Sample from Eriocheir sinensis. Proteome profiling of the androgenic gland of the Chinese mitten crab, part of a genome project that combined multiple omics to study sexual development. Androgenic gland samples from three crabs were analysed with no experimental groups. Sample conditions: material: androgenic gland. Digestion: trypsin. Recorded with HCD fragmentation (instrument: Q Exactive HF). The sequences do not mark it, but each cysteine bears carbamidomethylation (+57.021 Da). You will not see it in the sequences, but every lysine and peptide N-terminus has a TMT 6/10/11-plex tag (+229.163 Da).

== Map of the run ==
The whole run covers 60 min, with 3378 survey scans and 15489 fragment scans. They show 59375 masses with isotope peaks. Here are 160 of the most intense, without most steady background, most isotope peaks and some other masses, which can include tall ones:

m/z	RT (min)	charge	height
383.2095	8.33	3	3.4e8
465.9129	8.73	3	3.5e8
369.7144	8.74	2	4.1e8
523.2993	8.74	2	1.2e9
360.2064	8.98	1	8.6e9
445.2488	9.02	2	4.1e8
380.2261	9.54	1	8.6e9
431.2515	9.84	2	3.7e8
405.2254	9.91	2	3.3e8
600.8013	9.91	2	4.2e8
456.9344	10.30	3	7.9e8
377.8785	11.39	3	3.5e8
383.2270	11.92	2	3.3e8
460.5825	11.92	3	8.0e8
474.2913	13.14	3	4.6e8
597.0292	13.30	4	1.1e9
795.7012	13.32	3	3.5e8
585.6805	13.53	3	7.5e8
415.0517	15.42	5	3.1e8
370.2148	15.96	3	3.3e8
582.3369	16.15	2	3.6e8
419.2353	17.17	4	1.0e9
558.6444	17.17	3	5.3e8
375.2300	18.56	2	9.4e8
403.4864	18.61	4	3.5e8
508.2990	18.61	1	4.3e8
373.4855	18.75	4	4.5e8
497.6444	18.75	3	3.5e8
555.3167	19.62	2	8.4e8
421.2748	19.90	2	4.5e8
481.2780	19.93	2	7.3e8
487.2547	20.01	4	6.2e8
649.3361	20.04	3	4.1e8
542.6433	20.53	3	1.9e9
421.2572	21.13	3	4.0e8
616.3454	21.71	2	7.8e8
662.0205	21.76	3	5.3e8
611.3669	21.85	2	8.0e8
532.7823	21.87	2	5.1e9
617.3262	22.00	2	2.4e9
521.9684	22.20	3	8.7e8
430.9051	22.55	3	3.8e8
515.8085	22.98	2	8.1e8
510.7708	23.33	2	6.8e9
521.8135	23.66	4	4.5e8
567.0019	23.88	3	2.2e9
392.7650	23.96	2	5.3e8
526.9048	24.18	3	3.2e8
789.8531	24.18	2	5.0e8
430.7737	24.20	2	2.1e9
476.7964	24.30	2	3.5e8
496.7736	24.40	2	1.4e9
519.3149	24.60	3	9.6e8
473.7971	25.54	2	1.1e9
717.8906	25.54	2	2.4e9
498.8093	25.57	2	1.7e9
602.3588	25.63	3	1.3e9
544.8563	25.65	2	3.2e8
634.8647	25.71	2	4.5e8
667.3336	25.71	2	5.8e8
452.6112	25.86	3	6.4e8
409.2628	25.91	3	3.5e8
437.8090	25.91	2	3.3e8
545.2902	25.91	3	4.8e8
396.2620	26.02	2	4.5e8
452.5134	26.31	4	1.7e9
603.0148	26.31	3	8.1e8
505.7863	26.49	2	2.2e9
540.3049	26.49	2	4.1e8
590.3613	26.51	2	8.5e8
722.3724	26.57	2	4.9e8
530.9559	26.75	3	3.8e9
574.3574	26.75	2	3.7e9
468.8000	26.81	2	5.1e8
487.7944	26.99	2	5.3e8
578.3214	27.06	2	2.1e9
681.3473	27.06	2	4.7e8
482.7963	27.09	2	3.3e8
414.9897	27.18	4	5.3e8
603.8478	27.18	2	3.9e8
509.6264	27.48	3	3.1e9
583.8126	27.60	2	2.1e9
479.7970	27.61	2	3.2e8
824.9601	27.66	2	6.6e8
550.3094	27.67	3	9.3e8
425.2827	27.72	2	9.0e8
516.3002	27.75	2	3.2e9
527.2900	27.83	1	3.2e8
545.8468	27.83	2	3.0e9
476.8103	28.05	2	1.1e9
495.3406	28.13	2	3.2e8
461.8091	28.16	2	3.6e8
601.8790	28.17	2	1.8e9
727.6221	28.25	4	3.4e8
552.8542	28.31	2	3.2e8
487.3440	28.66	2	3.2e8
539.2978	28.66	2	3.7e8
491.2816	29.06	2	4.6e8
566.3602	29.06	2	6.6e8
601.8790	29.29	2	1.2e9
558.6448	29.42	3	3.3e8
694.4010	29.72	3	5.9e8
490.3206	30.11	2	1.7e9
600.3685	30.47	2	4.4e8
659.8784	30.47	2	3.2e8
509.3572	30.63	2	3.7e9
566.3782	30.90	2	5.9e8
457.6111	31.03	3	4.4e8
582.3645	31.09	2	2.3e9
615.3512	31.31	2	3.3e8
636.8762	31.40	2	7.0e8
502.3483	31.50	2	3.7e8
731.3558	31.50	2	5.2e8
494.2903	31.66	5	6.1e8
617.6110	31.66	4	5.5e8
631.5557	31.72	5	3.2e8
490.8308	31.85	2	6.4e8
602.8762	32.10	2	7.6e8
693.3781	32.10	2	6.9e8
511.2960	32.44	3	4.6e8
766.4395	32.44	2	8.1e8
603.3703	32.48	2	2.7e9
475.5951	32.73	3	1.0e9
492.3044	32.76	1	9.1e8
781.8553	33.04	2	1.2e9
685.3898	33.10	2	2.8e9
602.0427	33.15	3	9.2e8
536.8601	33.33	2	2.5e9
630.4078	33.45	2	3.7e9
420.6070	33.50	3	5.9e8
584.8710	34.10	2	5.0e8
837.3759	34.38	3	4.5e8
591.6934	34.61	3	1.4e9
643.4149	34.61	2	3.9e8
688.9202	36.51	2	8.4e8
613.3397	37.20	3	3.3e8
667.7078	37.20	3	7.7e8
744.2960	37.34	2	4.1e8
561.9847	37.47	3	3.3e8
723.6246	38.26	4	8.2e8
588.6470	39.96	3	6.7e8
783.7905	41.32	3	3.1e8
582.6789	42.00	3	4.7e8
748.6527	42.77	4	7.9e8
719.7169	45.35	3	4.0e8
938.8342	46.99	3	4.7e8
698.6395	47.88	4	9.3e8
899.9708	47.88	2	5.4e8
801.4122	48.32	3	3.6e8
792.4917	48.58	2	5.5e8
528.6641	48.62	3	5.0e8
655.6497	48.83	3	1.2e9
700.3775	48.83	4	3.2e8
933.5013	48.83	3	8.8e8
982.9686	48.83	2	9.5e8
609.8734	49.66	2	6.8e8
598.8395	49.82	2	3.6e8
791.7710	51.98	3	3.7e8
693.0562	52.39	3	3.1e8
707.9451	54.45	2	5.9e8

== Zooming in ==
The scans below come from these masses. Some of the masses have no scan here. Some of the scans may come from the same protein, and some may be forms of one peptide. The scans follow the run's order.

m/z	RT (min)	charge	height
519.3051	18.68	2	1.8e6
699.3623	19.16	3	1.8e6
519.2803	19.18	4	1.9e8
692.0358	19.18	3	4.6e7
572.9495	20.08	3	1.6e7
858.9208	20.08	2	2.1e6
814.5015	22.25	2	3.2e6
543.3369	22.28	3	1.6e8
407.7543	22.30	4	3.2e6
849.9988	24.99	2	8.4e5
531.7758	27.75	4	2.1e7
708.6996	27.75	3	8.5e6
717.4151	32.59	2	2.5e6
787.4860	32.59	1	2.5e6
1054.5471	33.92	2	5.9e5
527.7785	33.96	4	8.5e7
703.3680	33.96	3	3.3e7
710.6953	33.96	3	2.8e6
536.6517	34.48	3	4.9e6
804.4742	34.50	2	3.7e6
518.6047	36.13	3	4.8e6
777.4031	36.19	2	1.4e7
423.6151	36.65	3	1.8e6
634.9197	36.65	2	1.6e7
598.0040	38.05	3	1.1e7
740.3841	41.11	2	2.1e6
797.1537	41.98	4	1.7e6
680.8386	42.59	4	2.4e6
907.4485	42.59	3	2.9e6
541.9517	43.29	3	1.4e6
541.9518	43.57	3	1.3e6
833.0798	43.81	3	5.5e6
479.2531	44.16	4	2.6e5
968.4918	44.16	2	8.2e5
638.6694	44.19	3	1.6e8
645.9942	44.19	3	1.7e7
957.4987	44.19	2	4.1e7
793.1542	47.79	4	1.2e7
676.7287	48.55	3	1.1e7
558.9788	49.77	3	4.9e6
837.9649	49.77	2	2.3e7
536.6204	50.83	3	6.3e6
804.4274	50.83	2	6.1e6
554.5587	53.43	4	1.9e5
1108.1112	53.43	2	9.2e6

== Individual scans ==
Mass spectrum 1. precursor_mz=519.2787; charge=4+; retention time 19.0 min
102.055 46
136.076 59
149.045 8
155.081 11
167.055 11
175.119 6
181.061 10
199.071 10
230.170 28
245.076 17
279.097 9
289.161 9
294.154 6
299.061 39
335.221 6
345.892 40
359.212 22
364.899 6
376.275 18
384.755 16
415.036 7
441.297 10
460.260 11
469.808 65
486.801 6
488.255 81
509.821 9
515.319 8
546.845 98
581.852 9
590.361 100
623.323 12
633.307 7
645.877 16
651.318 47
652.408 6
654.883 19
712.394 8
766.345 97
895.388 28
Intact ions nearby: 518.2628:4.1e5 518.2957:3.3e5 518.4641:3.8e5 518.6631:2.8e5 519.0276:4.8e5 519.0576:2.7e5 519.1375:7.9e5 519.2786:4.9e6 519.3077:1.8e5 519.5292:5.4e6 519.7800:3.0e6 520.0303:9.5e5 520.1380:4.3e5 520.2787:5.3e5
Fragment matches:
590.36  y9++
546.85  y8++
766.35  b4
488.26  b2
469.81  y6++
136.08  imm(Y)
651.32  b3
102.06  imm(E)
345.89  y7+++
895.39  b5
230.17  cleaved tag
359.21  b1
654.88  y10++
376.28  y1
245.08  internal DE
645.88  y10-H2O++
384.76  y4++
623.32  a3
460.26  a2
155.08  internal GP
441.30  y5++
509.82  y7-NH3++
279.10  internal YD
581.85  y9-NH3++
712.39  y11++
633.31  b3-H2O
652.41  y3-NH3
335.22  y3++
364.90  y8+++
Match: EEYDESGPGIVHRK (0.99)
Source protein: Skeletal muscle actin 1 (ActSK1, A0A0B5J9E4, Eriocheir sinensis)

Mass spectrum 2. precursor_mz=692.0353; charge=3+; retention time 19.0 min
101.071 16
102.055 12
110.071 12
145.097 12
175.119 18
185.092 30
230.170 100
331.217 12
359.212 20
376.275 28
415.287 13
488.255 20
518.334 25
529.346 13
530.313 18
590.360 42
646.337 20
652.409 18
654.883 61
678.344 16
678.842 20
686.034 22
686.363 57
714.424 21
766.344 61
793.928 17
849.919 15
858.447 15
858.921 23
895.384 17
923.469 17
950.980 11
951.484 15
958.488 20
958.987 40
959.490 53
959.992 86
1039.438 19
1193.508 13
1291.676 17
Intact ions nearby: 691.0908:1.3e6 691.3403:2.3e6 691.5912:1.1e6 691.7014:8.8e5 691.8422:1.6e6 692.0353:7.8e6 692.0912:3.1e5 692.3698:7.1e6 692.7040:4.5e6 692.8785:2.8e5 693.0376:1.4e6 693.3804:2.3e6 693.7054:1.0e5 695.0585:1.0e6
Same neutral mass as scan 1, in a different charge state and at about the same time. Shared peaks include that scan's b1, b2, b4, b5, y1, y9++ and y10++.
Fragment matches:
230.17  cleaved tag
766.34  b4
654.88  y10++
686.36  parent-NH3+++
590.36  y9++
376.28  y1
518.33  y7++
686.03  parent-H2O+++
359.21  b1
488.26  b2
1039.44  b7
652.41  y3-NH3
895.38  b5
793.93  y12++
849.92  b13++
858.45  y13++
1193.51  b9
110.07  imm(H)
102.06  imm(E)
331.22  a1
Match: EEYDESGPGIVHRK (0.99)
Source protein: Skeletal muscle actin 1 (ActSK1, A0A0B5J9E4, Eriocheir sinensis)

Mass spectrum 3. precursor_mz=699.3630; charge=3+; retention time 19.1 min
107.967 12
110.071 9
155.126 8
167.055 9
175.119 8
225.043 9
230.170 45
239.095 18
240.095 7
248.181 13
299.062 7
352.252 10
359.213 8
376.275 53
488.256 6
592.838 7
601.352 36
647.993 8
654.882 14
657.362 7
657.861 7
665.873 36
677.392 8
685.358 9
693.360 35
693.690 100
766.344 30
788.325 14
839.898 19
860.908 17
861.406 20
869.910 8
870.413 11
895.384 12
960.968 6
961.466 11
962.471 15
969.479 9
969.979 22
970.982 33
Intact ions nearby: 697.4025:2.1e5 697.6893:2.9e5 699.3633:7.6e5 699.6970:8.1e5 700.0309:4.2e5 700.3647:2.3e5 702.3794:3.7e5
Fragment matches: -
Match: unknown

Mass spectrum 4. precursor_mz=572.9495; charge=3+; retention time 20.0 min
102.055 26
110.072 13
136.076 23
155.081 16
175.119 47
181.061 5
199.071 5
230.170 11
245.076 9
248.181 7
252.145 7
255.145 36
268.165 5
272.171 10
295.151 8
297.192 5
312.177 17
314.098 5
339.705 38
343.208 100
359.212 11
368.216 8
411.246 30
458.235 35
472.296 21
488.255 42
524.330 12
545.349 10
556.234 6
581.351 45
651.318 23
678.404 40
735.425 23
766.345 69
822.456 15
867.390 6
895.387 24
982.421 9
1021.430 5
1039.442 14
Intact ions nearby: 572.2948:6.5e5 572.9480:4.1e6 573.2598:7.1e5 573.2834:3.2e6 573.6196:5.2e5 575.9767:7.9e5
Against scan 2, this peptide measures about 357.26 Da lighter. Recurring here: scan 2's b1, b2, b4, b5 and b7. Moved by the same mass, divided by the ion's charge: that scan's y7++ to 339.71 (y6++ here).
Fragment matches:
766.35  b4
175.12  y1
581.35  y5
488.26  b2
678.40  y6
339.71  y6++
411.25  y3
102.06  imm(E)
895.39  b5
136.08  imm(Y)
651.32  b3
735.43  y7
312.18  y2
155.08  internal GP
822.46  y8
1039.44  b7
110.07  imm(H)
524.33  y4
230.17  cleaved tag
359.21  b1
982.42  b6
245.08  internal DE
295.15  y2-NH3
368.22  y7++
867.39  a5
268.17  internal PGI
1021.43  b7-H2O
Match: EEYDESGPGIVHR (0.99)
Source protein: Skeletal muscle actin 1 (ActSK1, A0A0B5J9E4, Eriocheir sinensis)

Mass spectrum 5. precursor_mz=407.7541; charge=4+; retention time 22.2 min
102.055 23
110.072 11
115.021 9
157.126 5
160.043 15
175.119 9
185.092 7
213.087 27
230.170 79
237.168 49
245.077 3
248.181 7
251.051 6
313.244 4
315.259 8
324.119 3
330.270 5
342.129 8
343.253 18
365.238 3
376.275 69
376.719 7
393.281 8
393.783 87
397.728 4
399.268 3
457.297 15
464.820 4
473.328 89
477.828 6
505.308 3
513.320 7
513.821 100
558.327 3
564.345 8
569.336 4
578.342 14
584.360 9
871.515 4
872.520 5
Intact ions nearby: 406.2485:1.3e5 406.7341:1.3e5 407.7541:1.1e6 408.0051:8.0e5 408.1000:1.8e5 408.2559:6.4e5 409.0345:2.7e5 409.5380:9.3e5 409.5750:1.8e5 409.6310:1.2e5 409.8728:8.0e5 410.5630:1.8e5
Fragment matches:
513.82  b5++
473.33  y2
230.17  cleaved tag
376.28  y1
237.17  y2++
213.09  internal PD
102.06  imm(E)
343.25  b1
457.30  b2
578.34  b6++
584.36  y3-H2O
342.13  internal PDE
315.26  a1
185.09  internal PD-CO
569.34  b6-H2O++
245.08  internal DE
505.31  b5-NH3++
399.27  b3-NH3++
324.12  internal PDE-H2O
Match: INKPDEPK (0.99)
Source protein: Histone H1 (A0A0K0Q063, Eriocheir sinensis)

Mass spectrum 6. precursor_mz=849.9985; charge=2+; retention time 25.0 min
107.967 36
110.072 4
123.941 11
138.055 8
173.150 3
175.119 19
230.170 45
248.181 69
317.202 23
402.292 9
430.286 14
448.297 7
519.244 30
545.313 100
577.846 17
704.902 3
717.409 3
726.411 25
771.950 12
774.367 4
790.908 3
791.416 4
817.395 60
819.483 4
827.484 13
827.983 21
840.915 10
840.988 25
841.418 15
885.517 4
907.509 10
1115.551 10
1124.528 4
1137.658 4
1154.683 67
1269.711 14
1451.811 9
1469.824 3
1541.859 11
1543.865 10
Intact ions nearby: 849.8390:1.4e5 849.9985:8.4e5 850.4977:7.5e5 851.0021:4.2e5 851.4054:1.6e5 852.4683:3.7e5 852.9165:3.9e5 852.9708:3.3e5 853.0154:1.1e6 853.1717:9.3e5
Fragment matches: -
Match: unknown

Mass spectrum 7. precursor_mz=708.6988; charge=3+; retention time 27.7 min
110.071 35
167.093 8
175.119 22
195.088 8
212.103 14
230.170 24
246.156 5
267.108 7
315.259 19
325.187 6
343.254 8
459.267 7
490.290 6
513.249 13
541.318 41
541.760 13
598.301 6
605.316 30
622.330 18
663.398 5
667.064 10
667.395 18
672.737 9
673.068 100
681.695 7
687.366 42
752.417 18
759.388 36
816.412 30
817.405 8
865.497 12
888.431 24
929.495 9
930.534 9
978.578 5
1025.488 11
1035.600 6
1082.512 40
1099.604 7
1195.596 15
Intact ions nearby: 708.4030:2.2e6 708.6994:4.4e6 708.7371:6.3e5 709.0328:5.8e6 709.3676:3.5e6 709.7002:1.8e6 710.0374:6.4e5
Fragment matches:
687.37  parent-CH4SO+++
541.32  b3-CH4SO
1082.51  y9
759.39  y6
110.07  imm(H)
605.32  b3
816.41  b5
888.43  y7
230.17  cleaved tag
175.12  y1
315.26  a1
752.42  b5-CH4SO
622.33  y5
1195.60  y10
212.10  internal PN
541.76  y9++
513.25  y8++
865.50  b6-CH4SO
1025.49  y8
929.50  b6
343.25  b1
195.09  internal GH
167.09  internal GH-CO
459.27  y4
267.11  internal HE
1099.60  b8
325.19  internal PNI
598.30  y10++
1035.60  b8-CH4SO
490.29  b2
978.58  b7-CH4SO
246.16  y2
Match: IM[Oxidation]DPNIIGHEHYNVAR (0.99)
Source protein: ATP synthase subunit beta (ATPase, A0AAF0Z413, Eriocheir sinensis)

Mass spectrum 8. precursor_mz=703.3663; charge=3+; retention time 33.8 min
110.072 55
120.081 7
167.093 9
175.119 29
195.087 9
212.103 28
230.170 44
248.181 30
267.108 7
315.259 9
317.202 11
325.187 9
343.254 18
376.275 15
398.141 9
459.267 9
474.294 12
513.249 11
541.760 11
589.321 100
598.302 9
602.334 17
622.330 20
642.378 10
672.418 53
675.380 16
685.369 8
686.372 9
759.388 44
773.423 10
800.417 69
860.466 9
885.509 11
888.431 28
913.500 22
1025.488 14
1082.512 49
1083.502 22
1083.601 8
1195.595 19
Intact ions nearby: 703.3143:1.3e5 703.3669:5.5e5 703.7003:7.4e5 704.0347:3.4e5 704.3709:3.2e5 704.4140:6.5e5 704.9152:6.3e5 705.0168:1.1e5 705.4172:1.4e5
Against scan 7, the neutral mass is about 16.00 Da lighter. Shared peaks include that scan's y6, y7, y8, y8++, y9, y9++, y10 and y10++. Shifted by that mass: scan 7's b2 to 474.29, b3 to 589.32, b5 to 800.42, b6 to 913.50, b8 to 1083.60.
Fragment matches:
589.32  b3
800.42  b5
110.07  imm(H)
1082.51  y9
759.39  y6
230.17  cleaved tag
175.12  y1
212.10  internal PN
888.43  y7
913.50  b6
622.33  y5
1195.60  y10
343.25  b1
1025.49  y8
474.29  b2
885.51  a6
541.76  y9++
513.25  y8++
459.27  y4
167.09  internal GH-CO
325.19  internal PNI
195.09  internal GH
686.37  b4
315.26  a1
598.30  y10++
1083.60  b8
267.11  internal HE
Match: IMDPNIIGHEHYNVAR (0.99)
Source protein: ATP synthase subunit beta (ATPase, A0AAF0Z413, Eriocheir sinensis)

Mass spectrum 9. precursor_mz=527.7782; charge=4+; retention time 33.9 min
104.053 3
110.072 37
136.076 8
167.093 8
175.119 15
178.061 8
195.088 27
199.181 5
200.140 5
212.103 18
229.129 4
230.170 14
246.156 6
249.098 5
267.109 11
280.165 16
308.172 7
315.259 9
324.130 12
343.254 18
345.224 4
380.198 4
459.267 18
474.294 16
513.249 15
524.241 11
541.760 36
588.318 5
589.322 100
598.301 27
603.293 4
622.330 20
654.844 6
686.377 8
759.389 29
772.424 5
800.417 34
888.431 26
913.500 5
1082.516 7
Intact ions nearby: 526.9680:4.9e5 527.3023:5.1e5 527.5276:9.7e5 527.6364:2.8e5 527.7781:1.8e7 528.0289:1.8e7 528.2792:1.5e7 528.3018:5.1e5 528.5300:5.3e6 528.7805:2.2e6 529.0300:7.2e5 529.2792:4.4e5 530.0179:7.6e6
The same neutral mass as scan 8, in a different charge state and at about the same time. Recurring here: that scan's y4, y5, y6, y7, y8++, y9, y9++ and y10++.
Fragment matches:
589.32  b3
110.07  imm(H)
541.76  y9++
800.42  b5
759.39  y6
598.30  y10++
195.09  internal GH
888.43  y7
622.33  y5
459.27  y4
212.10  internal PN
343.25  b1
474.29  b2
175.12  y1
513.25  y8++
230.17  cleaved tag
324.13  internal GHE
267.11  internal HE
315.26  a1
167.09  internal GH-CO
686.38  b4
136.08  imm(Y)
308.17  internal IGH
1082.52  y9
654.84  y11++
246.16  y2
249.10  internal HE-H2O
772.42  a5
913.50  b6
345.22  y3
229.13  y2-NH3
380.20  y6++
104.05  imm(M)
Match: IMDPNIIGHEHYNVAR (0.99)
Source protein: ATP synthase subunit beta (ATPase, A0AAF0Z413, Eriocheir sinensis)

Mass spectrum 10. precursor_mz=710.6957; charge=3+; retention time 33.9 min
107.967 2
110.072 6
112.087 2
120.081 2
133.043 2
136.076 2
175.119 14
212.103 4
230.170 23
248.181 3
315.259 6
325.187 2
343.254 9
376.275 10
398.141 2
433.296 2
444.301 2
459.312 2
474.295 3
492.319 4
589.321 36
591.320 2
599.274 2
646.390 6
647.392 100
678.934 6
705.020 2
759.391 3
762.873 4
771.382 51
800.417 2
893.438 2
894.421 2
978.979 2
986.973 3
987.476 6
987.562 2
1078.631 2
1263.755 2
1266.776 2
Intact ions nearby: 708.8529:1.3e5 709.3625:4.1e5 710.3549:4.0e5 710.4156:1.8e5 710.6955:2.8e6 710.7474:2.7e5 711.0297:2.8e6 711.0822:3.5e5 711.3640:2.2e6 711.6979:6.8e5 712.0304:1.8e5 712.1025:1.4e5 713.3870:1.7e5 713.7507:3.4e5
Fragment matches:
771.38  y13++
589.32  b3
230.17  cleaved tag
175.12  y1
343.25  b1
315.26  a1
110.07  imm(H)
212.10  internal PN
762.87  y13-NH3++
759.39  y6
474.30  b2
800.42  b5
894.42  y15++
325.19  internal PNI
136.08  imm(Y)
893.44  b13++
112.09  imm(R-NH3)
705.02  parent-NH3+++
Match: IMDPNIIGHEHYNVAR and a sodium ion in place of a proton (+21.982 Da), position not fixed by the fragments (0.40) / other (0.60)
Source protein: ATP synthase subunit beta (ATPase, A0AAF0Z413, Eriocheir sinensis), if the peptide is right

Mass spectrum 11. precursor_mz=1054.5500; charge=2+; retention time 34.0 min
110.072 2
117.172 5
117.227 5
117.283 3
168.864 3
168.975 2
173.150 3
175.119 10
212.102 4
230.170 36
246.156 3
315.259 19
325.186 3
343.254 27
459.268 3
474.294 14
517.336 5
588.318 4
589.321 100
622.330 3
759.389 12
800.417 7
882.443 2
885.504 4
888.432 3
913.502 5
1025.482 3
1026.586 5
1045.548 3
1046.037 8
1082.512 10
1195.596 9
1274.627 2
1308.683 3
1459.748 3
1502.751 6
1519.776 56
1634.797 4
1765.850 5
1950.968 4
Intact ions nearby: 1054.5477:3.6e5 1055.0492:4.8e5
The same neutral mass as scan 9, in a different charge state and at about the same time. The peaks in common include scan 9's b6, y1, y2, y4, y5, y6, y7 and y9.
Fragment matches:
589.32  b3
1519.78  y13
230.17  cleaved tag
343.25  b1
315.26  a1
474.29  b2
759.39  y6
1082.51  y9
175.12  y1
1195.60  y10
1046.04  parent-NH3++
800.42  b5
1502.75  y13-NH3
913.50  b6
1765.85  y15
1026.59  b7
885.50  a6
1634.80  y14
212.10  internal PN
246.16  y2
622.33  y5
459.27  y4
888.43  y7
1045.55  parent-H2O++
1308.68  y11
325.19  internal PNI
1025.48  y8
110.07  imm(H)
882.44  b13++
Match: IMDPNIIGHEHYNVAR (0.99)
Source protein: ATP synthase subunit beta (ATPase, A0AAF0Z413, Eriocheir sinensis)

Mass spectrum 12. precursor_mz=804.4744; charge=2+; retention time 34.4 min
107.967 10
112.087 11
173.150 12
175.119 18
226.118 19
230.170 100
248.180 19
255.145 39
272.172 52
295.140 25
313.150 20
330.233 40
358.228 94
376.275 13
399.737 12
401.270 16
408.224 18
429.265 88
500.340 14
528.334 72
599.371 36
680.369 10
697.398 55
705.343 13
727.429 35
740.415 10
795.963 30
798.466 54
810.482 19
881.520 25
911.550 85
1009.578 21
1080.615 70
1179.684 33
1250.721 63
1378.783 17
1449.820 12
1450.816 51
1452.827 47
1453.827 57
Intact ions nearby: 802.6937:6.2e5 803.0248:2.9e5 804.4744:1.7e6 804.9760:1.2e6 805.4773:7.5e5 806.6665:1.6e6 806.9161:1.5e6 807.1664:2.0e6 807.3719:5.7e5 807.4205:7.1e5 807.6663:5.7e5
Fragment matches:
230.17  cleaved tag
358.23  b1
429.27  b2
911.55  b7
528.33  b3
1080.62  y10
1250.72  y12
697.40  y6
798.47  b6
272.17  y2
330.23  a1
255.15  y2-NH3
599.37  b4
727.43  b5
1179.68  y11
795.96  parent-NH3++
881.52  y8
295.14  internal PQS-H2O
1009.58  y9
313.15  internal PQS
810.48  y7
226.12  internal PQ
175.12  y1
401.27  a2
500.34  a3
112.09  imm(R-NH3)
680.37  y6-NH3
Match: QAVAQALPQSIPR (0.99)
Source protein: Eukaryotic initiation factor 4E binding protein 1 (A0AAU7P1H6, Eriocheir sinensis)

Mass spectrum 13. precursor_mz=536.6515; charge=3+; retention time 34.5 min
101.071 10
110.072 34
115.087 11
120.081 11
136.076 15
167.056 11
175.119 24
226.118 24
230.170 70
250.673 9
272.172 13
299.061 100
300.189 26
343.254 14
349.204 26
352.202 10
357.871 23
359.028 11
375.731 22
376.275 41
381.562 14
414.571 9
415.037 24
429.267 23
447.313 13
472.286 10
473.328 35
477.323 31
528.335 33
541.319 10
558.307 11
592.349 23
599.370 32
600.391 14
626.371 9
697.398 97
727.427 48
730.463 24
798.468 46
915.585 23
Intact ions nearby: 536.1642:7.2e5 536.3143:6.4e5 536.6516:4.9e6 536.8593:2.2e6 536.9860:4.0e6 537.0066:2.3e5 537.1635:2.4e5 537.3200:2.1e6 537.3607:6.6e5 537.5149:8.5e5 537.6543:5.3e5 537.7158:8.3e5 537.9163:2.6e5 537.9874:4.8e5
The same neutral mass as scan 12, in a different charge state and at about the same time. The peaks in common include scan 12's b2, b3, b4, b5, b6, y1, y2 and y6.
Fragment matches:
697.40  y6
230.17  cleaved tag
727.43  b5
798.47  b6
528.34  b3
599.37  b4
349.20  y6++
175.12  y1
429.27  b2
272.17  y2
101.07  imm(Q)
472.29  y4
Match: QAVAQALPQSIPR (0.99)
Source protein: Eukaryotic initiation factor 4E binding protein 1 (A0AAU7P1H6, Eriocheir sinensis)

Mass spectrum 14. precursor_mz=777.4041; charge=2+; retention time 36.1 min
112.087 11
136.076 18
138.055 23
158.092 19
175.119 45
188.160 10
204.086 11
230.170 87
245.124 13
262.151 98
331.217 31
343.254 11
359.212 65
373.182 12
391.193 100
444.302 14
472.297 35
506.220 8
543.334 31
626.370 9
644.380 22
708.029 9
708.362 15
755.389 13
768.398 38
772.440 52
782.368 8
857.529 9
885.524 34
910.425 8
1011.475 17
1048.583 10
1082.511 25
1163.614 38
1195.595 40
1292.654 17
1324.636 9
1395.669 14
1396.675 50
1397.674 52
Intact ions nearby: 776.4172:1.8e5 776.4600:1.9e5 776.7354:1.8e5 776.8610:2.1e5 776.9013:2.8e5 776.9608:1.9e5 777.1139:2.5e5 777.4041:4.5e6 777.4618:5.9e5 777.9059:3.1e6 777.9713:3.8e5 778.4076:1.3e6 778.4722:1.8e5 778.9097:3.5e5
Fragment matches:
391.19  y3
262.15  y2
230.17  cleaved tag
359.21  b1
772.44  b5
175.12  y1
1195.60  y10
1163.61  b8
768.40  parent-H2O++
472.30  b2
885.52  b6
543.33  b3
331.22  a1
1082.51  y9
644.38  b4
158.09  y1-NH3
136.08  imm(Y)
1292.65  b9
1011.48  y8
444.30  a2
245.12  y2-NH3
373.18  y3-H2O
112.09  imm(R-NH3)
1048.58  b7
626.37  b4-H2O
857.53  a6
782.37  y6
910.43  y7
506.22  y4
Match: ELATQIYDESR (0.99)
Source protein: RNA helicase (A0A2H4DJZ2, Eriocheir sinensis)

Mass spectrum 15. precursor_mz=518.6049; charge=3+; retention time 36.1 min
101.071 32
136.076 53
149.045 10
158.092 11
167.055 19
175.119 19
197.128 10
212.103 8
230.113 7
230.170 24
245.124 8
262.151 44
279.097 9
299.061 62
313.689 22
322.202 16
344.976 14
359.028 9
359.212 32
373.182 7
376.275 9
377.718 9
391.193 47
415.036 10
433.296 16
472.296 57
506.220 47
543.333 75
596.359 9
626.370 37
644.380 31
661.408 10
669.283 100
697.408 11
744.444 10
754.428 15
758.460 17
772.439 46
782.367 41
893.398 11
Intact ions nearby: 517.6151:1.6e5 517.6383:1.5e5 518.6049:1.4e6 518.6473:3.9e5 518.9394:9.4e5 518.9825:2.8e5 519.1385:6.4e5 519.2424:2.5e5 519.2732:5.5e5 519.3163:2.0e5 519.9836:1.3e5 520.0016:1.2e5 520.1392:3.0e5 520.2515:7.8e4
The same neutral mass as scan 14, at another charge and at about the same time. Shared peaks include scan 14's b3, b4, b5, y1, y2, y3, y4 and y6.
Fragment matches:
669.28  y5
543.33  b3
472.30  b2
136.08  imm(Y)
391.19  y3
506.22  y4
772.44  b5
262.15  y2
782.37  y6
626.37  b4-H2O
359.21  b1
101.07  imm(Q)
644.38  b4
230.17  cleaved tag
175.12  y1
754.43  b5-H2O
158.09  y1-NH3
893.40  y7-NH3
744.44  a5
279.10  internal YD
212.10  internal TQ-H2O
245.12  y2-NH3
373.18  y3-H2O
230.11  internal TQ
Match: ELATQIYDESR (0.99)
Source protein: RNA helicase (A0A2H4DJZ2, Eriocheir sinensis)

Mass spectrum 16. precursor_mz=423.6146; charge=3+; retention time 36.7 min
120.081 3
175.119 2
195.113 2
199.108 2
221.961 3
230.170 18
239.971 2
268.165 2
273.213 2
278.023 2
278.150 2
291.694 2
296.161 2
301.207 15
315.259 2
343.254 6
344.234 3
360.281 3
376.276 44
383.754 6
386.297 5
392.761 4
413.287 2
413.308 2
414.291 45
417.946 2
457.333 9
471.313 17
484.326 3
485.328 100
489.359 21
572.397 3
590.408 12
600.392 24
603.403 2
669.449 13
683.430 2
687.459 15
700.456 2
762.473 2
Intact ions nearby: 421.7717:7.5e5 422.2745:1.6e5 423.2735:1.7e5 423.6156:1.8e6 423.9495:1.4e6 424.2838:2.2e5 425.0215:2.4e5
Fragment matches:
485.33  b3
414.29  b2
376.28  y1
489.36  y2
230.17  cleaved tag
301.21  b1
687.46  y4
669.45  y4-H2O
590.41  y3
457.33  a3
383.75  y5-H2O++
386.30  a2
392.76  y5++
344.23  y4++
572.40  y3-H2O
273.21  a1
278.15  internal PPT-H2O
762.47  b6-H2O
199.11  internal PT
195.11  internal PP
296.16  internal PPT
Match: ALAPPTIK (0.99)
Source protein: Skeletal muscle actin 1 (ActSK1, A0A0B5J9E4, Eriocheir sinensis)

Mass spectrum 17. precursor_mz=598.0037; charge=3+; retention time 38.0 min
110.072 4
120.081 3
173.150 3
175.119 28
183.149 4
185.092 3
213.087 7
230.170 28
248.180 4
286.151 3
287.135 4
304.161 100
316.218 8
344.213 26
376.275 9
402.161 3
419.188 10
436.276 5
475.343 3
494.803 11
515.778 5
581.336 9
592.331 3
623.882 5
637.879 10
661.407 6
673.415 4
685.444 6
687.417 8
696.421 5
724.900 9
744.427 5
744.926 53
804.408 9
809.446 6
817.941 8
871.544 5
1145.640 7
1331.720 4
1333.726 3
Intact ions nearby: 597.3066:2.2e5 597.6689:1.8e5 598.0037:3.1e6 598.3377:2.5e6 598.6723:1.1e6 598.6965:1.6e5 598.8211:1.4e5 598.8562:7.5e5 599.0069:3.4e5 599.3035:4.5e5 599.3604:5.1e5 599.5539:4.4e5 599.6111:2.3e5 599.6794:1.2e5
Fragment matches:
304.16  y2
744.93  b9++
175.12  y1
230.17  cleaved tag
344.21  b1
494.80  y6++
637.88  b7++
419.19  y3
724.90  y10++
581.34  b6++
804.41  b5
316.22  a1
687.42  b8++
685.44  internal DKLV
809.45  b10++
287.14  y2-NH3
286.15  y2-H2O
1333.73  y9-H2O
592.33  parent-NH3+++
120.08  imm(F)
402.16  y3-NH3
Match: NPFTDKLVN[Deamidated]ER (0.99)
Source protein: Sodium/potassium-transporting ATPase subunit alpha (R4VGQ9, Eriocheir sinensis)

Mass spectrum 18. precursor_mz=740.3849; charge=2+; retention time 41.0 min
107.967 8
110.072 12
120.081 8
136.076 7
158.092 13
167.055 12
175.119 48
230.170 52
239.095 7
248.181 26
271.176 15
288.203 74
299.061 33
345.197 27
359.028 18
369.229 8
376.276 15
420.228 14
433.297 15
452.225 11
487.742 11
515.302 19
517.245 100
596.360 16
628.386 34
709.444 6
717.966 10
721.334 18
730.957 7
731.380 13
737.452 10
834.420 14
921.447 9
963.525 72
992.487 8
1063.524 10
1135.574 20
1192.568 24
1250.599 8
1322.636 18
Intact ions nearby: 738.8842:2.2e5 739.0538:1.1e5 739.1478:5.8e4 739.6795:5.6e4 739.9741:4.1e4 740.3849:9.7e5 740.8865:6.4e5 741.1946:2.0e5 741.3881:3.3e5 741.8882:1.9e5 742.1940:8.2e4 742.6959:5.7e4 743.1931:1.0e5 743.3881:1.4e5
Fragment matches:
517.25  b3
288.20  y2
963.53  y9
230.17  cleaved tag
175.12  y1
345.20  b1
1192.57  b10
1135.57  y11
721.33  b5
271.18  y2-NH3
834.42  b6
731.38  parent-H2O++
158.09  y1-NH3
1063.52  b9
921.45  b7
992.49  b8
120.08  imm(F)
Match: DGN[Deamidated]GFISAAELR (0.99)
Source protein: Calmodulin (A0A075F404, Eriocheir sinensis)

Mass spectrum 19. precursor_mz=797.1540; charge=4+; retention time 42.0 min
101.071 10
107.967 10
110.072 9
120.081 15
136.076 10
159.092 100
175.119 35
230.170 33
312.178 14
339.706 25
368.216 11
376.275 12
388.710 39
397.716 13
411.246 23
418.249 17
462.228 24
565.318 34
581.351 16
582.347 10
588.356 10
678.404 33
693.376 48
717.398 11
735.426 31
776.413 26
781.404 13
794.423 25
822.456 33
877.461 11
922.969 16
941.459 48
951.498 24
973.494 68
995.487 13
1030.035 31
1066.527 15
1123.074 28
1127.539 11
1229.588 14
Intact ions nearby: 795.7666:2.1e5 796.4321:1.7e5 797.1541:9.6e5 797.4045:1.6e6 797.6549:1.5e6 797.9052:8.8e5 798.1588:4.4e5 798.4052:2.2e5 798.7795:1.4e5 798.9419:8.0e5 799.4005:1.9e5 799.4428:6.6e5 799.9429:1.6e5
Compared with scan 4, the neutral mass is about 1468.76 Da heavier. Shared peaks include scan 4's y2, y3, y5, y6, y6++, y7, y7++ and y8.
Fragment matches:
159.09  imm(W)
973.49  y15++
941.46  b6
693.38  b4
175.12  y1
565.32  b3
822.46  y8
230.17  cleaved tag
678.40  y6
1030.04  y16++
735.43  y7
1123.07  y17++
776.41  b5-H2O
794.42  b5
339.71  y6++
951.50  y9
411.25  y3
418.25  b2
922.97  y14++
581.35  y5
1066.53  y10
120.08  imm(F)
1229.59  y11
312.18  y2
368.22  y7++
1127.54  b7
717.40  internal TKEE
877.46  b6-CH4SO
101.07  imm(Q)
588.36  internal TKE
136.08  imm(Y)
110.07  imm(H)
Match: STFQTM[Oxidation]WITKEEYDESGPGIVHR (0.99)
Source protein: Skeletal muscle actin 1 (ActSK1, A0A0B5J9E4, Eriocheir sinensis)

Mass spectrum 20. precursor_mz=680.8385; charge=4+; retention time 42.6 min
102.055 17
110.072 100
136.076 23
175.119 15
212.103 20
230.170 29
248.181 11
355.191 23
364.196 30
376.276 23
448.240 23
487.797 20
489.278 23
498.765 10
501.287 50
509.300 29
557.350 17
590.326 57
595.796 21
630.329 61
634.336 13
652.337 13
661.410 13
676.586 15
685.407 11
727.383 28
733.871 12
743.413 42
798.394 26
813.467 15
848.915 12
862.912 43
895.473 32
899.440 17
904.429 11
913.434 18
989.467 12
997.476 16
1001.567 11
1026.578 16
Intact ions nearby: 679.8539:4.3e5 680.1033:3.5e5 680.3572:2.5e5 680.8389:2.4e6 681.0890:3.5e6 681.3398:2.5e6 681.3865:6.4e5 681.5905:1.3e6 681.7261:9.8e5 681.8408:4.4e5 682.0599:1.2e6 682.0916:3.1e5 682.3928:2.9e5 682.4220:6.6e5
Fragment matches:
110.07  imm(H)
630.33  b4
590.33  y5
501.29  b3
743.41  b5
895.47  y8
364.20  y6++
230.17  cleaved tag
727.38  y6
489.28  y4
448.24  y8++
355.19  y6-H2O++
136.08  imm(Y)
212.10  internal PN
102.06  imm(E)
175.12  y1
676.59  parent-NH3++++
989.47  y17++
498.77  y9++
Match: VGDELPNVDLYEETPAHTVNTR plus a sodium ion in place of a proton (+21.982 Da), site not determined (0.40) / other (0.60)
Source protein: Peroxiredoxin-5 (Prx5, A0A7G3WD94, Eriocheir sinensis), if the peptide is right

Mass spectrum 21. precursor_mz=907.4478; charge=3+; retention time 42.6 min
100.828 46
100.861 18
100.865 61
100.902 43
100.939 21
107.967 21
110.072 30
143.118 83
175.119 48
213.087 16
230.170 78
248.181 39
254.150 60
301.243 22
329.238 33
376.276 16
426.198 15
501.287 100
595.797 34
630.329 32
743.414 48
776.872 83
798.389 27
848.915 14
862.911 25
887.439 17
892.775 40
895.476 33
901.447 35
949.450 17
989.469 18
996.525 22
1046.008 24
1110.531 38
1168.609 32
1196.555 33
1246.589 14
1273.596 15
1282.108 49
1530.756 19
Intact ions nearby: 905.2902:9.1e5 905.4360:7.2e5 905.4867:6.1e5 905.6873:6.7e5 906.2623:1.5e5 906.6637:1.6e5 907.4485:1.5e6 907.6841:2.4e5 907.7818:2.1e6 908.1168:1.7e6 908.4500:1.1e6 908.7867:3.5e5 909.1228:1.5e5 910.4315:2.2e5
Fragment matches:
501.29  b3
230.17  cleaved tag
175.12  y1
743.41  b5
1110.53  y19++
901.45  parent-H2O+++
895.48  y8
329.24  b1
1196.56  y21++
630.33  b4
110.07  imm(H)
1046.01  y18++
301.24  a1
996.53  y9
1530.76  y13
989.47  y17++
Match: VGDELPNVDLYEETPAHTVNTR with a sodium ion in place of a proton (+21.982 Da) (unlocalised) (0.40) / other (0.60)
Source protein: Peroxiredoxin-5 (Prx5, A0A7G3WD94, Eriocheir sinensis), if the peptide is right

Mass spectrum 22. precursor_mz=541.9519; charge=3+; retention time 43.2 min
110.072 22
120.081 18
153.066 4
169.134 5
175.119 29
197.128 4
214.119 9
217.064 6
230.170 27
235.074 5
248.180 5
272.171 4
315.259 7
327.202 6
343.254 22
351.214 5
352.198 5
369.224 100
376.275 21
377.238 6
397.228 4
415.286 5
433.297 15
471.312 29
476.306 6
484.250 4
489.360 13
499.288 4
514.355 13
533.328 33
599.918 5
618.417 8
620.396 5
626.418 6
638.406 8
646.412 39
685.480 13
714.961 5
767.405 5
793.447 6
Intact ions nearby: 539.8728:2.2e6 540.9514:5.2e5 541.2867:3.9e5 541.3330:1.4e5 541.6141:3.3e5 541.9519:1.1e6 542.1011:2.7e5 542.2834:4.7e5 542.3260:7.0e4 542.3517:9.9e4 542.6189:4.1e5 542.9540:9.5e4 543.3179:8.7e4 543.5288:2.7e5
Fragment matches:
369.22  y3
646.41  b4
533.33  b3
175.12  y1
230.17  cleaved tag
120.08  imm(F)
618.42  a4
476.31  b2
217.06  internal M[Oxidation]S-H2O
793.45  b5
377.24  b1
351.21  y3-H2O
767.41  y7-CH4SO
352.20  y3-NH3
235.07  internal M[Oxidation]S
272.17  y2
484.25  y4
Match: FVGLM[Oxidation]SM[Oxidation]IDPPR (0.99)
Source protein: Sodium/potassium-transporting ATPase subunit alpha (R4VGQ9, Eriocheir sinensis)

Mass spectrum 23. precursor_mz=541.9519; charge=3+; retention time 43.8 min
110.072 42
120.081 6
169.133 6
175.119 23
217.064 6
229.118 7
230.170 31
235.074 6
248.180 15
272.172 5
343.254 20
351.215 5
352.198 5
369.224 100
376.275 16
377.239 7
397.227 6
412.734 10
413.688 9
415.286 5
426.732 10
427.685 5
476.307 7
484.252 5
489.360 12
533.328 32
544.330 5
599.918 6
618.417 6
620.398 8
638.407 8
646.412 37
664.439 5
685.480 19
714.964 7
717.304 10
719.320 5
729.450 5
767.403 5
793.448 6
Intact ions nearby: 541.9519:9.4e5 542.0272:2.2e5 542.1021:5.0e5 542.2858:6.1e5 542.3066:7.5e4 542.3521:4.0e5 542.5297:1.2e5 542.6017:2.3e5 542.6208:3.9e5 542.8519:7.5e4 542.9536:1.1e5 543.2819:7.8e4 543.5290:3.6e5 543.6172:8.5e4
The same precursor as scan 22. The peaks in common include that scan's b2, b3, b4, b5, y1, y2, y3 and y4.
Fragment matches:
369.22  y3
646.41  b4
533.33  b3
230.17  cleaved tag
175.12  y1
476.31  b2
377.24  b1
229.12  internal ID
217.06  internal M[Oxidation]S-H2O
793.45  b5
120.08  imm(F)
618.42  a4
235.07  internal M[Oxidation]S
484.25  y4
767.40  y7-CH4SO
351.22  y3-H2O
272.17  y2
729.45  b5-CH4SO
352.20  y3-NH3
Match: FVGLM[Oxidation]SM[Oxidation]IDPPR (0.99)
Source protein: Sodium/potassium-transporting ATPase subunit alpha (R4VGQ9, Eriocheir sinensis)

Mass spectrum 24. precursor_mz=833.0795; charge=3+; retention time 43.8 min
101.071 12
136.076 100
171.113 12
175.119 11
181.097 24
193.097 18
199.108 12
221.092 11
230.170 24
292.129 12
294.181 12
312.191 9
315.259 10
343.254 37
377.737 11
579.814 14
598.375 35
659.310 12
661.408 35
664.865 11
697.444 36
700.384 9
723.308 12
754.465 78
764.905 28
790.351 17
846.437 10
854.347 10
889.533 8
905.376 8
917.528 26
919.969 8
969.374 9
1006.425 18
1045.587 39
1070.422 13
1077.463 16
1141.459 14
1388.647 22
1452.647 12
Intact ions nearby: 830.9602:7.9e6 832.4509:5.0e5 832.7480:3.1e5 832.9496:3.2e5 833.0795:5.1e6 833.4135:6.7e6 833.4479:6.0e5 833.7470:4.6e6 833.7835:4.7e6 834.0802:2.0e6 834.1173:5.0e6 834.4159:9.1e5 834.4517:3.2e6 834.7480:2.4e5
Fragment matches:
136.08  imm(Y)
754.47  b6
1045.59  b8
343.25  b1
697.44  b5
598.38  b4
917.53  b7
230.17  cleaved tag
181.10  internal PT-H2O
1388.65  y13-CH4SO
193.10  internal GY-CO
1006.43  y9-CH4SO
790.35  y7-CH4SO
1077.46  y10-CH4SO
1141.46  y10
1070.42  y9
292.13  internal YQ
723.31  y6
1452.65  y13
659.31  y6-CH4SO
101.07  imm(Q)
171.11  internal AV
294.18  internal PTL-H2O
199.11  internal PT
221.09  internal GY
175.12  y1
854.35  y7
315.26  a1
969.37  y8
312.19  internal PTL
905.38  y8-CH4SO
889.53  a7
Match: IPSAVGYQPTLATDMGSM[Oxidation]QER (0.98)
Source protein: ATP synthase subunit beta (ATPase, A0AAF0Z413, Eriocheir sinensis)

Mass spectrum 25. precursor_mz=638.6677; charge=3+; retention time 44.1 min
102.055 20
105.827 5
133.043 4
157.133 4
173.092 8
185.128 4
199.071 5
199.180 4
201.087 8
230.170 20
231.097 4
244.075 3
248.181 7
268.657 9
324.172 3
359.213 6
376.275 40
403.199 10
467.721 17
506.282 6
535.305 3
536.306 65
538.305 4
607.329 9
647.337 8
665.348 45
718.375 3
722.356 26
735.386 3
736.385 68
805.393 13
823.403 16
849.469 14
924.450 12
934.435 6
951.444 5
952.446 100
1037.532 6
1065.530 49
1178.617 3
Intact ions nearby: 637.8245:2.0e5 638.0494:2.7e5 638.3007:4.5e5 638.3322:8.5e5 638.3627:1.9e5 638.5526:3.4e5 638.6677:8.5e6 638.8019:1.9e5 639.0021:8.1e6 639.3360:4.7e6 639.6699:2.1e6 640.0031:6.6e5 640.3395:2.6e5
Fragment matches:
952.45  b6
736.39  y4
536.31  y2
1065.53  b7
665.35  y3
376.28  y1
722.36  b4
230.17  cleaved tag
102.06  imm(E)
823.40  b5
849.47  y5
805.39  b5-H2O
924.45  a6
607.33  b3
268.66  y2++
173.09  internal AE-CO
647.34  y3-H2O
201.09  internal AE
359.21  b1
934.44  b6-H2O
1037.53  a7
506.28  b2
133.04  imm(C(cam))
185.13  internal IA
157.13  internal IA-CO
231.10  internal TE
1178.62  b8
324.17  y3-H2O++
718.38  y4-H2O
Match: EFTDTELIAECK (0.99)
Source protein: Fatty acid binding protein (FABP, F1B289, Eriocheir sinensis)

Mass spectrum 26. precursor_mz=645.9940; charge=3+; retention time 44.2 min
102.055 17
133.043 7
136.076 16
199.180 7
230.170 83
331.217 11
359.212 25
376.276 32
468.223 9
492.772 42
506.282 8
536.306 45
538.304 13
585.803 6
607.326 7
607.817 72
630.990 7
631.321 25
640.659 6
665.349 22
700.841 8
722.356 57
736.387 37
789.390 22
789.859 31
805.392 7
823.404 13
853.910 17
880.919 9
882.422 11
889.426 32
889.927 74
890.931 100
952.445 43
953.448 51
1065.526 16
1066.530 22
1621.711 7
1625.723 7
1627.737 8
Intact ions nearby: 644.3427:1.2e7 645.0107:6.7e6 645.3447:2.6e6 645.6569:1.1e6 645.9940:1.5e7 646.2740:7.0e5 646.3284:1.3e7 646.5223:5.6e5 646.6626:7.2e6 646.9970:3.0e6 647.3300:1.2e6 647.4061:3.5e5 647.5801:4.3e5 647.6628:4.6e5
Fragment matches: -
Match: no reliable match

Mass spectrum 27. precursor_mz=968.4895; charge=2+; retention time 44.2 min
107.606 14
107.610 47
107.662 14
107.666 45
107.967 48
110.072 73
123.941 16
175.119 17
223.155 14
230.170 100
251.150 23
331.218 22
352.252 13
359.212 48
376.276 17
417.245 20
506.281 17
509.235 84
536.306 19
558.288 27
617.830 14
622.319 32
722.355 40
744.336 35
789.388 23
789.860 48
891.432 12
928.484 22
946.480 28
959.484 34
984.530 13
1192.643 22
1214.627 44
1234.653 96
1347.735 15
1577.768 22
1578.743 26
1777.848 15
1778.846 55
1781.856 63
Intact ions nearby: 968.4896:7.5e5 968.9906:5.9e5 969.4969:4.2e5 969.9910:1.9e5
Against scan 25, this peptide measures about 21.98 Da heavier. Recurring here: scan 25's b1, b2, b4, y1 and y2.
Fragment matches:
230.17  cleaved tag
359.21  b1
1214.63  y8
722.36  b4
959.48  parent-H2O++
789.39  y11++
1577.77  y11
331.22  a1
536.31  y2
506.28  b2
376.28  y1
984.53  y6
Match: EFTDTELIAECK with a sodium ion in place of a proton (+21.982 Da); the site is not settled (0.90)
Source protein: Fatty acid binding protein (FABP, F1B289, Eriocheir sinensis)

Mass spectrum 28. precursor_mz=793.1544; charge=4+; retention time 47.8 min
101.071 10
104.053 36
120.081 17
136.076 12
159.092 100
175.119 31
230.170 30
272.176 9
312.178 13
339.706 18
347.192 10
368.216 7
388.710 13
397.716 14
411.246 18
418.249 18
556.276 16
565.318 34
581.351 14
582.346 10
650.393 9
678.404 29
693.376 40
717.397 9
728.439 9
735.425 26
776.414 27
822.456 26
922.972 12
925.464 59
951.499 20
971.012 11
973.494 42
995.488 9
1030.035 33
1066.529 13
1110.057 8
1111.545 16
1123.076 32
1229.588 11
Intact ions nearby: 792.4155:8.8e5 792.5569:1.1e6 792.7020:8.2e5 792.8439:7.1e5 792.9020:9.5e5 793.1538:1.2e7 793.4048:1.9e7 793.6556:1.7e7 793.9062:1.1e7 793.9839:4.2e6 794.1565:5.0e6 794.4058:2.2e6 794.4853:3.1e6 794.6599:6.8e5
Compared with scan 19, this peptide measures about 16.00 Da lighter. Shared peaks include that scan's y8, y9, y10, y11, y14++, y15++, y16++ and y17++. Moved by the same mass: scan 19's b6 to 925.46, b7 to 1111.55.
Fragment matches:
159.09  imm(W)
925.46  b6
973.49  y15++
693.38  b4
104.05  imm(M)
565.32  b3
1030.04  y16++
1123.08  y17++
175.12  y1
230.17  cleaved tag
678.40  y6
776.41  b5-H2O
735.43  y7
822.46  y8
951.50  y9
411.25  y3
418.25  b2
339.71  y6++
120.08  imm(F)
1111.55  b7
581.35  y5
1066.53  y10
312.18  y2
922.97  y14++
136.08  imm(Y)
1229.59  y11
971.01  b12++
101.07  imm(Q)
717.40  internal TKEE
1110.06  b14++
368.22  y7++
Match: STFQTMWITKEEYDESGPGIVHR (0.99)
Source protein: Skeletal muscle actin 1 (ActSK1, A0A0B5J9E4, Eriocheir sinensis)

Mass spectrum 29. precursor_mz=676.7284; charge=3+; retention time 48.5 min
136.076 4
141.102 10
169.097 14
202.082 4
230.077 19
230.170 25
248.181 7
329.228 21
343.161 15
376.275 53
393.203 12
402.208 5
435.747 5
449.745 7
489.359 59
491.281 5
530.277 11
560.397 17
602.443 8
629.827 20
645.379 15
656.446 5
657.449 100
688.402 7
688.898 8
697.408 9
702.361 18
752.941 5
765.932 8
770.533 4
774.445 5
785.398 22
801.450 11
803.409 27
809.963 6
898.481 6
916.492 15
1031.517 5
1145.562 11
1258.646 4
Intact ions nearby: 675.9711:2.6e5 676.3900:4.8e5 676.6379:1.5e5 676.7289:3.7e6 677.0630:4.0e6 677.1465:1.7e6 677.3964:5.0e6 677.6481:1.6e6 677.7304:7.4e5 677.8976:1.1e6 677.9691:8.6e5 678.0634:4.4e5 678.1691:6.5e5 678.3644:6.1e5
Fragment matches:
657.45  y4
489.36  y2
376.28  y1
803.41  b6
230.17  cleaved tag
785.40  b6-H2O
329.23  y4++
230.08  internal ND
702.36  b5
560.40  y3
343.16  internal IN[Deamidated]N
916.49  b7
169.10  internal PA
1145.56  b9
530.28  b3
141.10  internal PA-CO
898.48  b7-H2O
1031.52  b8
1258.65  b10
770.53  y5
202.08  internal ND-CO
Match: ANDTATIN[Deamidated]NLLPAIK (0.90) / ANDTATINN[Deamidated]LLPAIK (0.05)
The fragments leave the site open.
Source protein: superoxide dismutase (MnSOD, I6LKW8, Eriocheir sinensis)

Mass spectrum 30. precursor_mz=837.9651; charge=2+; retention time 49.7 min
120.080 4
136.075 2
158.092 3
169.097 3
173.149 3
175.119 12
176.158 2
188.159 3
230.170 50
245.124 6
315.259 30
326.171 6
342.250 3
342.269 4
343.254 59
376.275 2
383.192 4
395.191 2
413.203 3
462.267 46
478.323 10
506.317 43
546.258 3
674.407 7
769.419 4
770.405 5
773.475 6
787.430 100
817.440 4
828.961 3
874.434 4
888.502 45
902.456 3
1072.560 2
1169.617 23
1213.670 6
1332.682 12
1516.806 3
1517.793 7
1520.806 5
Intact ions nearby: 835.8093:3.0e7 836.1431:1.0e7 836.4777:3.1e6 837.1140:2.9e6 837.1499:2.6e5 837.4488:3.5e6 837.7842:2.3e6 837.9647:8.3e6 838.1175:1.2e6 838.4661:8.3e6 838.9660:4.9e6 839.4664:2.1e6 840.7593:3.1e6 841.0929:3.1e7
Fragment matches:
787.43  y7
343.25  b1
230.17  cleaved tag
462.27  y4
888.50  b6
506.32  b2
315.26  a1
1169.62  y11
175.12  y1
1332.68  y12
478.32  a2
674.41  b4
326.17  internal DPL
773.48  b5
245.12  y2-NH3
1213.67  b9
770.41  y7-NH3
383.19  internal PAVD
769.42  y7-H2O
902.46  y8
158.09  y1-NH3
828.96  parent-H2O++
413.20  internal PLDS
169.10  internal PA
136.08  imm(Y)
1072.56  y10
Match: IYPAVDPLDSISR (0.99)
Source protein: ATP synthase subunit beta (ATPase, A0AAF0Z413, Eriocheir sinensis)

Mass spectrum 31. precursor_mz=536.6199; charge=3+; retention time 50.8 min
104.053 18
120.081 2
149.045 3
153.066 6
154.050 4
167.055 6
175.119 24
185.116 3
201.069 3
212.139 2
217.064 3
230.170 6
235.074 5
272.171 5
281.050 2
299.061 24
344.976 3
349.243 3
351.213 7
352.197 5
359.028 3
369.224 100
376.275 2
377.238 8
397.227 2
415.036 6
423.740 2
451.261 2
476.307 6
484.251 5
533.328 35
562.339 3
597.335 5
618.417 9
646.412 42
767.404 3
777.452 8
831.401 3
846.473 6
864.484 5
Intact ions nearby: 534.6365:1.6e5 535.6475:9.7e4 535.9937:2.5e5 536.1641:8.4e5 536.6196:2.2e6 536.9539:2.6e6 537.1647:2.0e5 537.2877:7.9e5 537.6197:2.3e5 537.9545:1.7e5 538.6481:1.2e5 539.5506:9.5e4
Compared with scan 22, this peptide measures about 16.00 Da lighter. The peaks in common include scan 22's b1, b2, b3, b4, y1, y2, y3 and y4. Shifted by that mass: that scan's b5 to 777.45.
Fragment matches:
369.22  y3
646.41  b4
533.33  b3
175.12  y1
104.05  imm(M)
618.42  a4
777.45  b5
377.24  b1
351.21  y3-H2O
230.17  cleaved tag
846.47  b6-H2O
476.31  b2
597.34  y5
352.20  y3-NH3
864.48  b6
272.17  y2
484.25  y4
235.07  internal SM[Oxidation]
767.40  y7-CH4SO
185.12  y3++
217.06  internal SM[Oxidation]-H2O
349.24  a1
831.40  y7
120.08  imm(F)
Match: FVGLMSM[Oxidation]IDPPR (0.99)
Source protein: Sodium/potassium-transporting ATPase subunit alpha (R4VGQ9, Eriocheir sinensis)

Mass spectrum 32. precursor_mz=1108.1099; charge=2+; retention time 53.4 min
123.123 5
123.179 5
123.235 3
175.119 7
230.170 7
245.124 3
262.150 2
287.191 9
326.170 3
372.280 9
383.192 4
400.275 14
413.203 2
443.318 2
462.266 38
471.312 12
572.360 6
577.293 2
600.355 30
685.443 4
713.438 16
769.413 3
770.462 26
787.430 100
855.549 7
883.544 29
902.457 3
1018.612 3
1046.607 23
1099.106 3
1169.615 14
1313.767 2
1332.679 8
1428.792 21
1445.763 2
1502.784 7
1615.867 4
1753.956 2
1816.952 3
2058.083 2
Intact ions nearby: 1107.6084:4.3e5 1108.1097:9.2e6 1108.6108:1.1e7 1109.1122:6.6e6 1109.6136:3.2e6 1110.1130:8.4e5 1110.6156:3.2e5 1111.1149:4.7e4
Relative to scan 30, this peptide measures about 540.29 Da heavier. The peaks in common include scan 30's y1, y4, y7, y8, y11 and y12. Shifted by that mass: that scan's b1 to 883.54 (b7 here), b2 to 1046.61 (b8 here), b5 to 1313.77 (b11 here), b6 to 1428.79 (b12 here), b9 to 1753.96 (b15 here).
Fragment matches:
787.43  y7
462.27  y4
600.36  b4
883.54  b7
770.46  b6
1046.61  b8
1428.79  b12
713.44  b5
1169.62  y11
400.28  b2
471.31  b3
372.28  a2
287.19  b1
1332.68  y12
175.12  y1
230.17  cleaved tag
1502.78  y14
855.55  a7
572.36  a4
383.19  internal PAVD
685.44  a5
1615.87  y15
326.17  internal DPL
1018.61  a8
769.41  y7-H2O
245.12  y2-NH3
902.46  y8
1099.11  parent-H2O++
577.29  y5
413.20  internal PLDS
1753.96  b15
262.15  y2
1313.77  b11
1445.76  y13
443.32  a3
Match: GIAELGIYPAVDPLDSISR (0.99)
Source protein: ATP synthase subunit beta (ATPase, A0AAF0Z413, Eriocheir sinensis)

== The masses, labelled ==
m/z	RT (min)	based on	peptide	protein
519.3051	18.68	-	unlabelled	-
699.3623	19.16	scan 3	unlabelled	-
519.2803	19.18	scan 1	EEYDESGPGIVHRK	ActSK1
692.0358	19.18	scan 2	EEYDESGPGIVHRK	ActSK1
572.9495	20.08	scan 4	EEYDESGPGIVHR	ActSK1
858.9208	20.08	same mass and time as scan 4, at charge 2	EEYDESGPGIVHR	ActSK1
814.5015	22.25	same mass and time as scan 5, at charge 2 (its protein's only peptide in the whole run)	INKPDEPK	Histone H1 (A0A0K0Q063) (rests on one peptide)
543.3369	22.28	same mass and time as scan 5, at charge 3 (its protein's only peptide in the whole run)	INKPDEPK	Histone H1 (A0A0K0Q063) (rests on one peptide)
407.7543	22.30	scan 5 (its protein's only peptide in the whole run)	INKPDEPK	Histone H1 (A0A0K0Q063) (rests on one peptide)
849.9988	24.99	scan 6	unlabelled	-
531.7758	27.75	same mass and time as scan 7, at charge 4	IM[Oxidation]DPNIIGHEHYNVAR	ATPase
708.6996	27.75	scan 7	IM[Oxidation]DPNIIGHEHYNVAR	ATPase
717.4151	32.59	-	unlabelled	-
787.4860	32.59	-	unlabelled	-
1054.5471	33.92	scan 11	IMDPNIIGHEHYNVAR	ATPase
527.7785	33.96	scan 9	IMDPNIIGHEHYNVAR	ATPase
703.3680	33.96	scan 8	IMDPNIIGHEHYNVAR	ATPase
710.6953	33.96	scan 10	IMDPNIIGHEHYNVAR with a sodium ion in place of a proton (+21.982 Da); the site is not settled (only a guess)	ATPase, if the peptide is right
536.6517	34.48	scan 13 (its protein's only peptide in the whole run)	QAVAQALPQSIPR	Eukaryotic initiation factor 4E binding protein 1 (A0AAU7P1H6) (rests on one peptide)
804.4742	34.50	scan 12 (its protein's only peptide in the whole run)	QAVAQALPQSIPR	Eukaryotic initiation factor 4E binding protein 1 (A0AAU7P1H6) (rests on one peptide)
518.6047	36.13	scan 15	ELATQIYDESR	RNA helicase (A0A2H4DJZ2)
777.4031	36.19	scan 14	ELATQIYDESR	RNA helicase (A0A2H4DJZ2)
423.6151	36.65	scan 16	ALAPPTIK	ActSK1
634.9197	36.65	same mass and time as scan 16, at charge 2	ALAPPTIK	ActSK1
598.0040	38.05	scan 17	NPFTDKLVN[Deamidated]ER	Sodium/potassium-transporting ATPase subunit alpha (R4VGQ9)
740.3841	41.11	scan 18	DGN[Deamidated]GFISAAELR	Calmodulin (A0A075F404)
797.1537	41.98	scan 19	STFQTM[Oxidation]WITKEEYDESGPGIVHR	ActSK1
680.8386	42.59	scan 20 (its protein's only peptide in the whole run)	VGDELPNVDLYEETPAHTVNTR, carrying a sodium ion in place of a proton (+21.982 Da) at an undetermined site (only a guess)	Prx5, if the peptide is right (rests on one peptide)
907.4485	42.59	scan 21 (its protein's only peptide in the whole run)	VGDELPNVDLYEETPAHTVNTR plus a sodium ion in place of a proton (+21.982 Da), site not determined (only a guess)	Prx5, if the peptide is right (rests on one peptide)
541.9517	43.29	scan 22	FVGLM[Oxidation]SM[Oxidation]IDPPR	Sodium/potassium-transporting ATPase subunit alpha (R4VGQ9)
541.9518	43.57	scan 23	FVGLM[Oxidation]SM[Oxidation]IDPPR	Sodium/potassium-transporting ATPase subunit alpha (R4VGQ9)
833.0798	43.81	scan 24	IPSAVGYQPTLATDMGSM[Oxidation]QER	ATPase
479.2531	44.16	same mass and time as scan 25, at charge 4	EFTDTELIAECK	FABP
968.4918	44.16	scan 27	EFTDTELIAECK plus a sodium ion in place of a proton (+21.982 Da), site not determined	FABP
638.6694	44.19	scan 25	EFTDTELIAECK	FABP
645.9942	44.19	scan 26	unlabelled	-
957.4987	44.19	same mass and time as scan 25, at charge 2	EFTDTELIAECK	FABP
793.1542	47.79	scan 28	STFQTMWITKEEYDESGPGIVHR	ActSK1
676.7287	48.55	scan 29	ANDTATIN[Deamidated]NLLPAIK (site uncertain)	MnSOD
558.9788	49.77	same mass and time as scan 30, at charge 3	IYPAVDPLDSISR	ATPase
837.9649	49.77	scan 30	IYPAVDPLDSISR	ATPase
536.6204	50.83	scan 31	FVGLMSM[Oxidation]IDPPR	Sodium/potassium-transporting ATPase subunit alpha (R4VGQ9)
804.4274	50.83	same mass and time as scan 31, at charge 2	FVGLMSM[Oxidation]IDPPR	Sodium/potassium-transporting ATPase subunit alpha (R4VGQ9)
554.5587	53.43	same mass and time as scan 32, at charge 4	GIAELGIYPAVDPLDSISR	ATPase
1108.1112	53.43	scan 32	GIAELGIYPAVDPLDSISR	ATPase

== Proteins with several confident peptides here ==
- Scans 1, 2, 4, 16, 19 and 28: 4 peptides of Skeletal muscle actin 1 (ActSK1, A0A0B5J9E4, Eriocheir sinensis). These scans cover residues 320-327 and 351-374 of its 376 residues.
- Scans 7, 8, 9, 11, 24, 30 and 32: 4 peptides of ATP synthase subunit beta (ATPase, A0AAF0Z413, Eriocheir sinensis). These scans cover residues 322-342 and 385-419 of its 525 residues. Scan 10 may belong here too.
- Scans 17, 22, 23 and 31: 2 peptides of Sodium/potassium-transporting ATPase subunit alpha (R4VGQ9, Eriocheir sinensis). These scans cover residues 599-610 and 852-862 of its 1037 residues.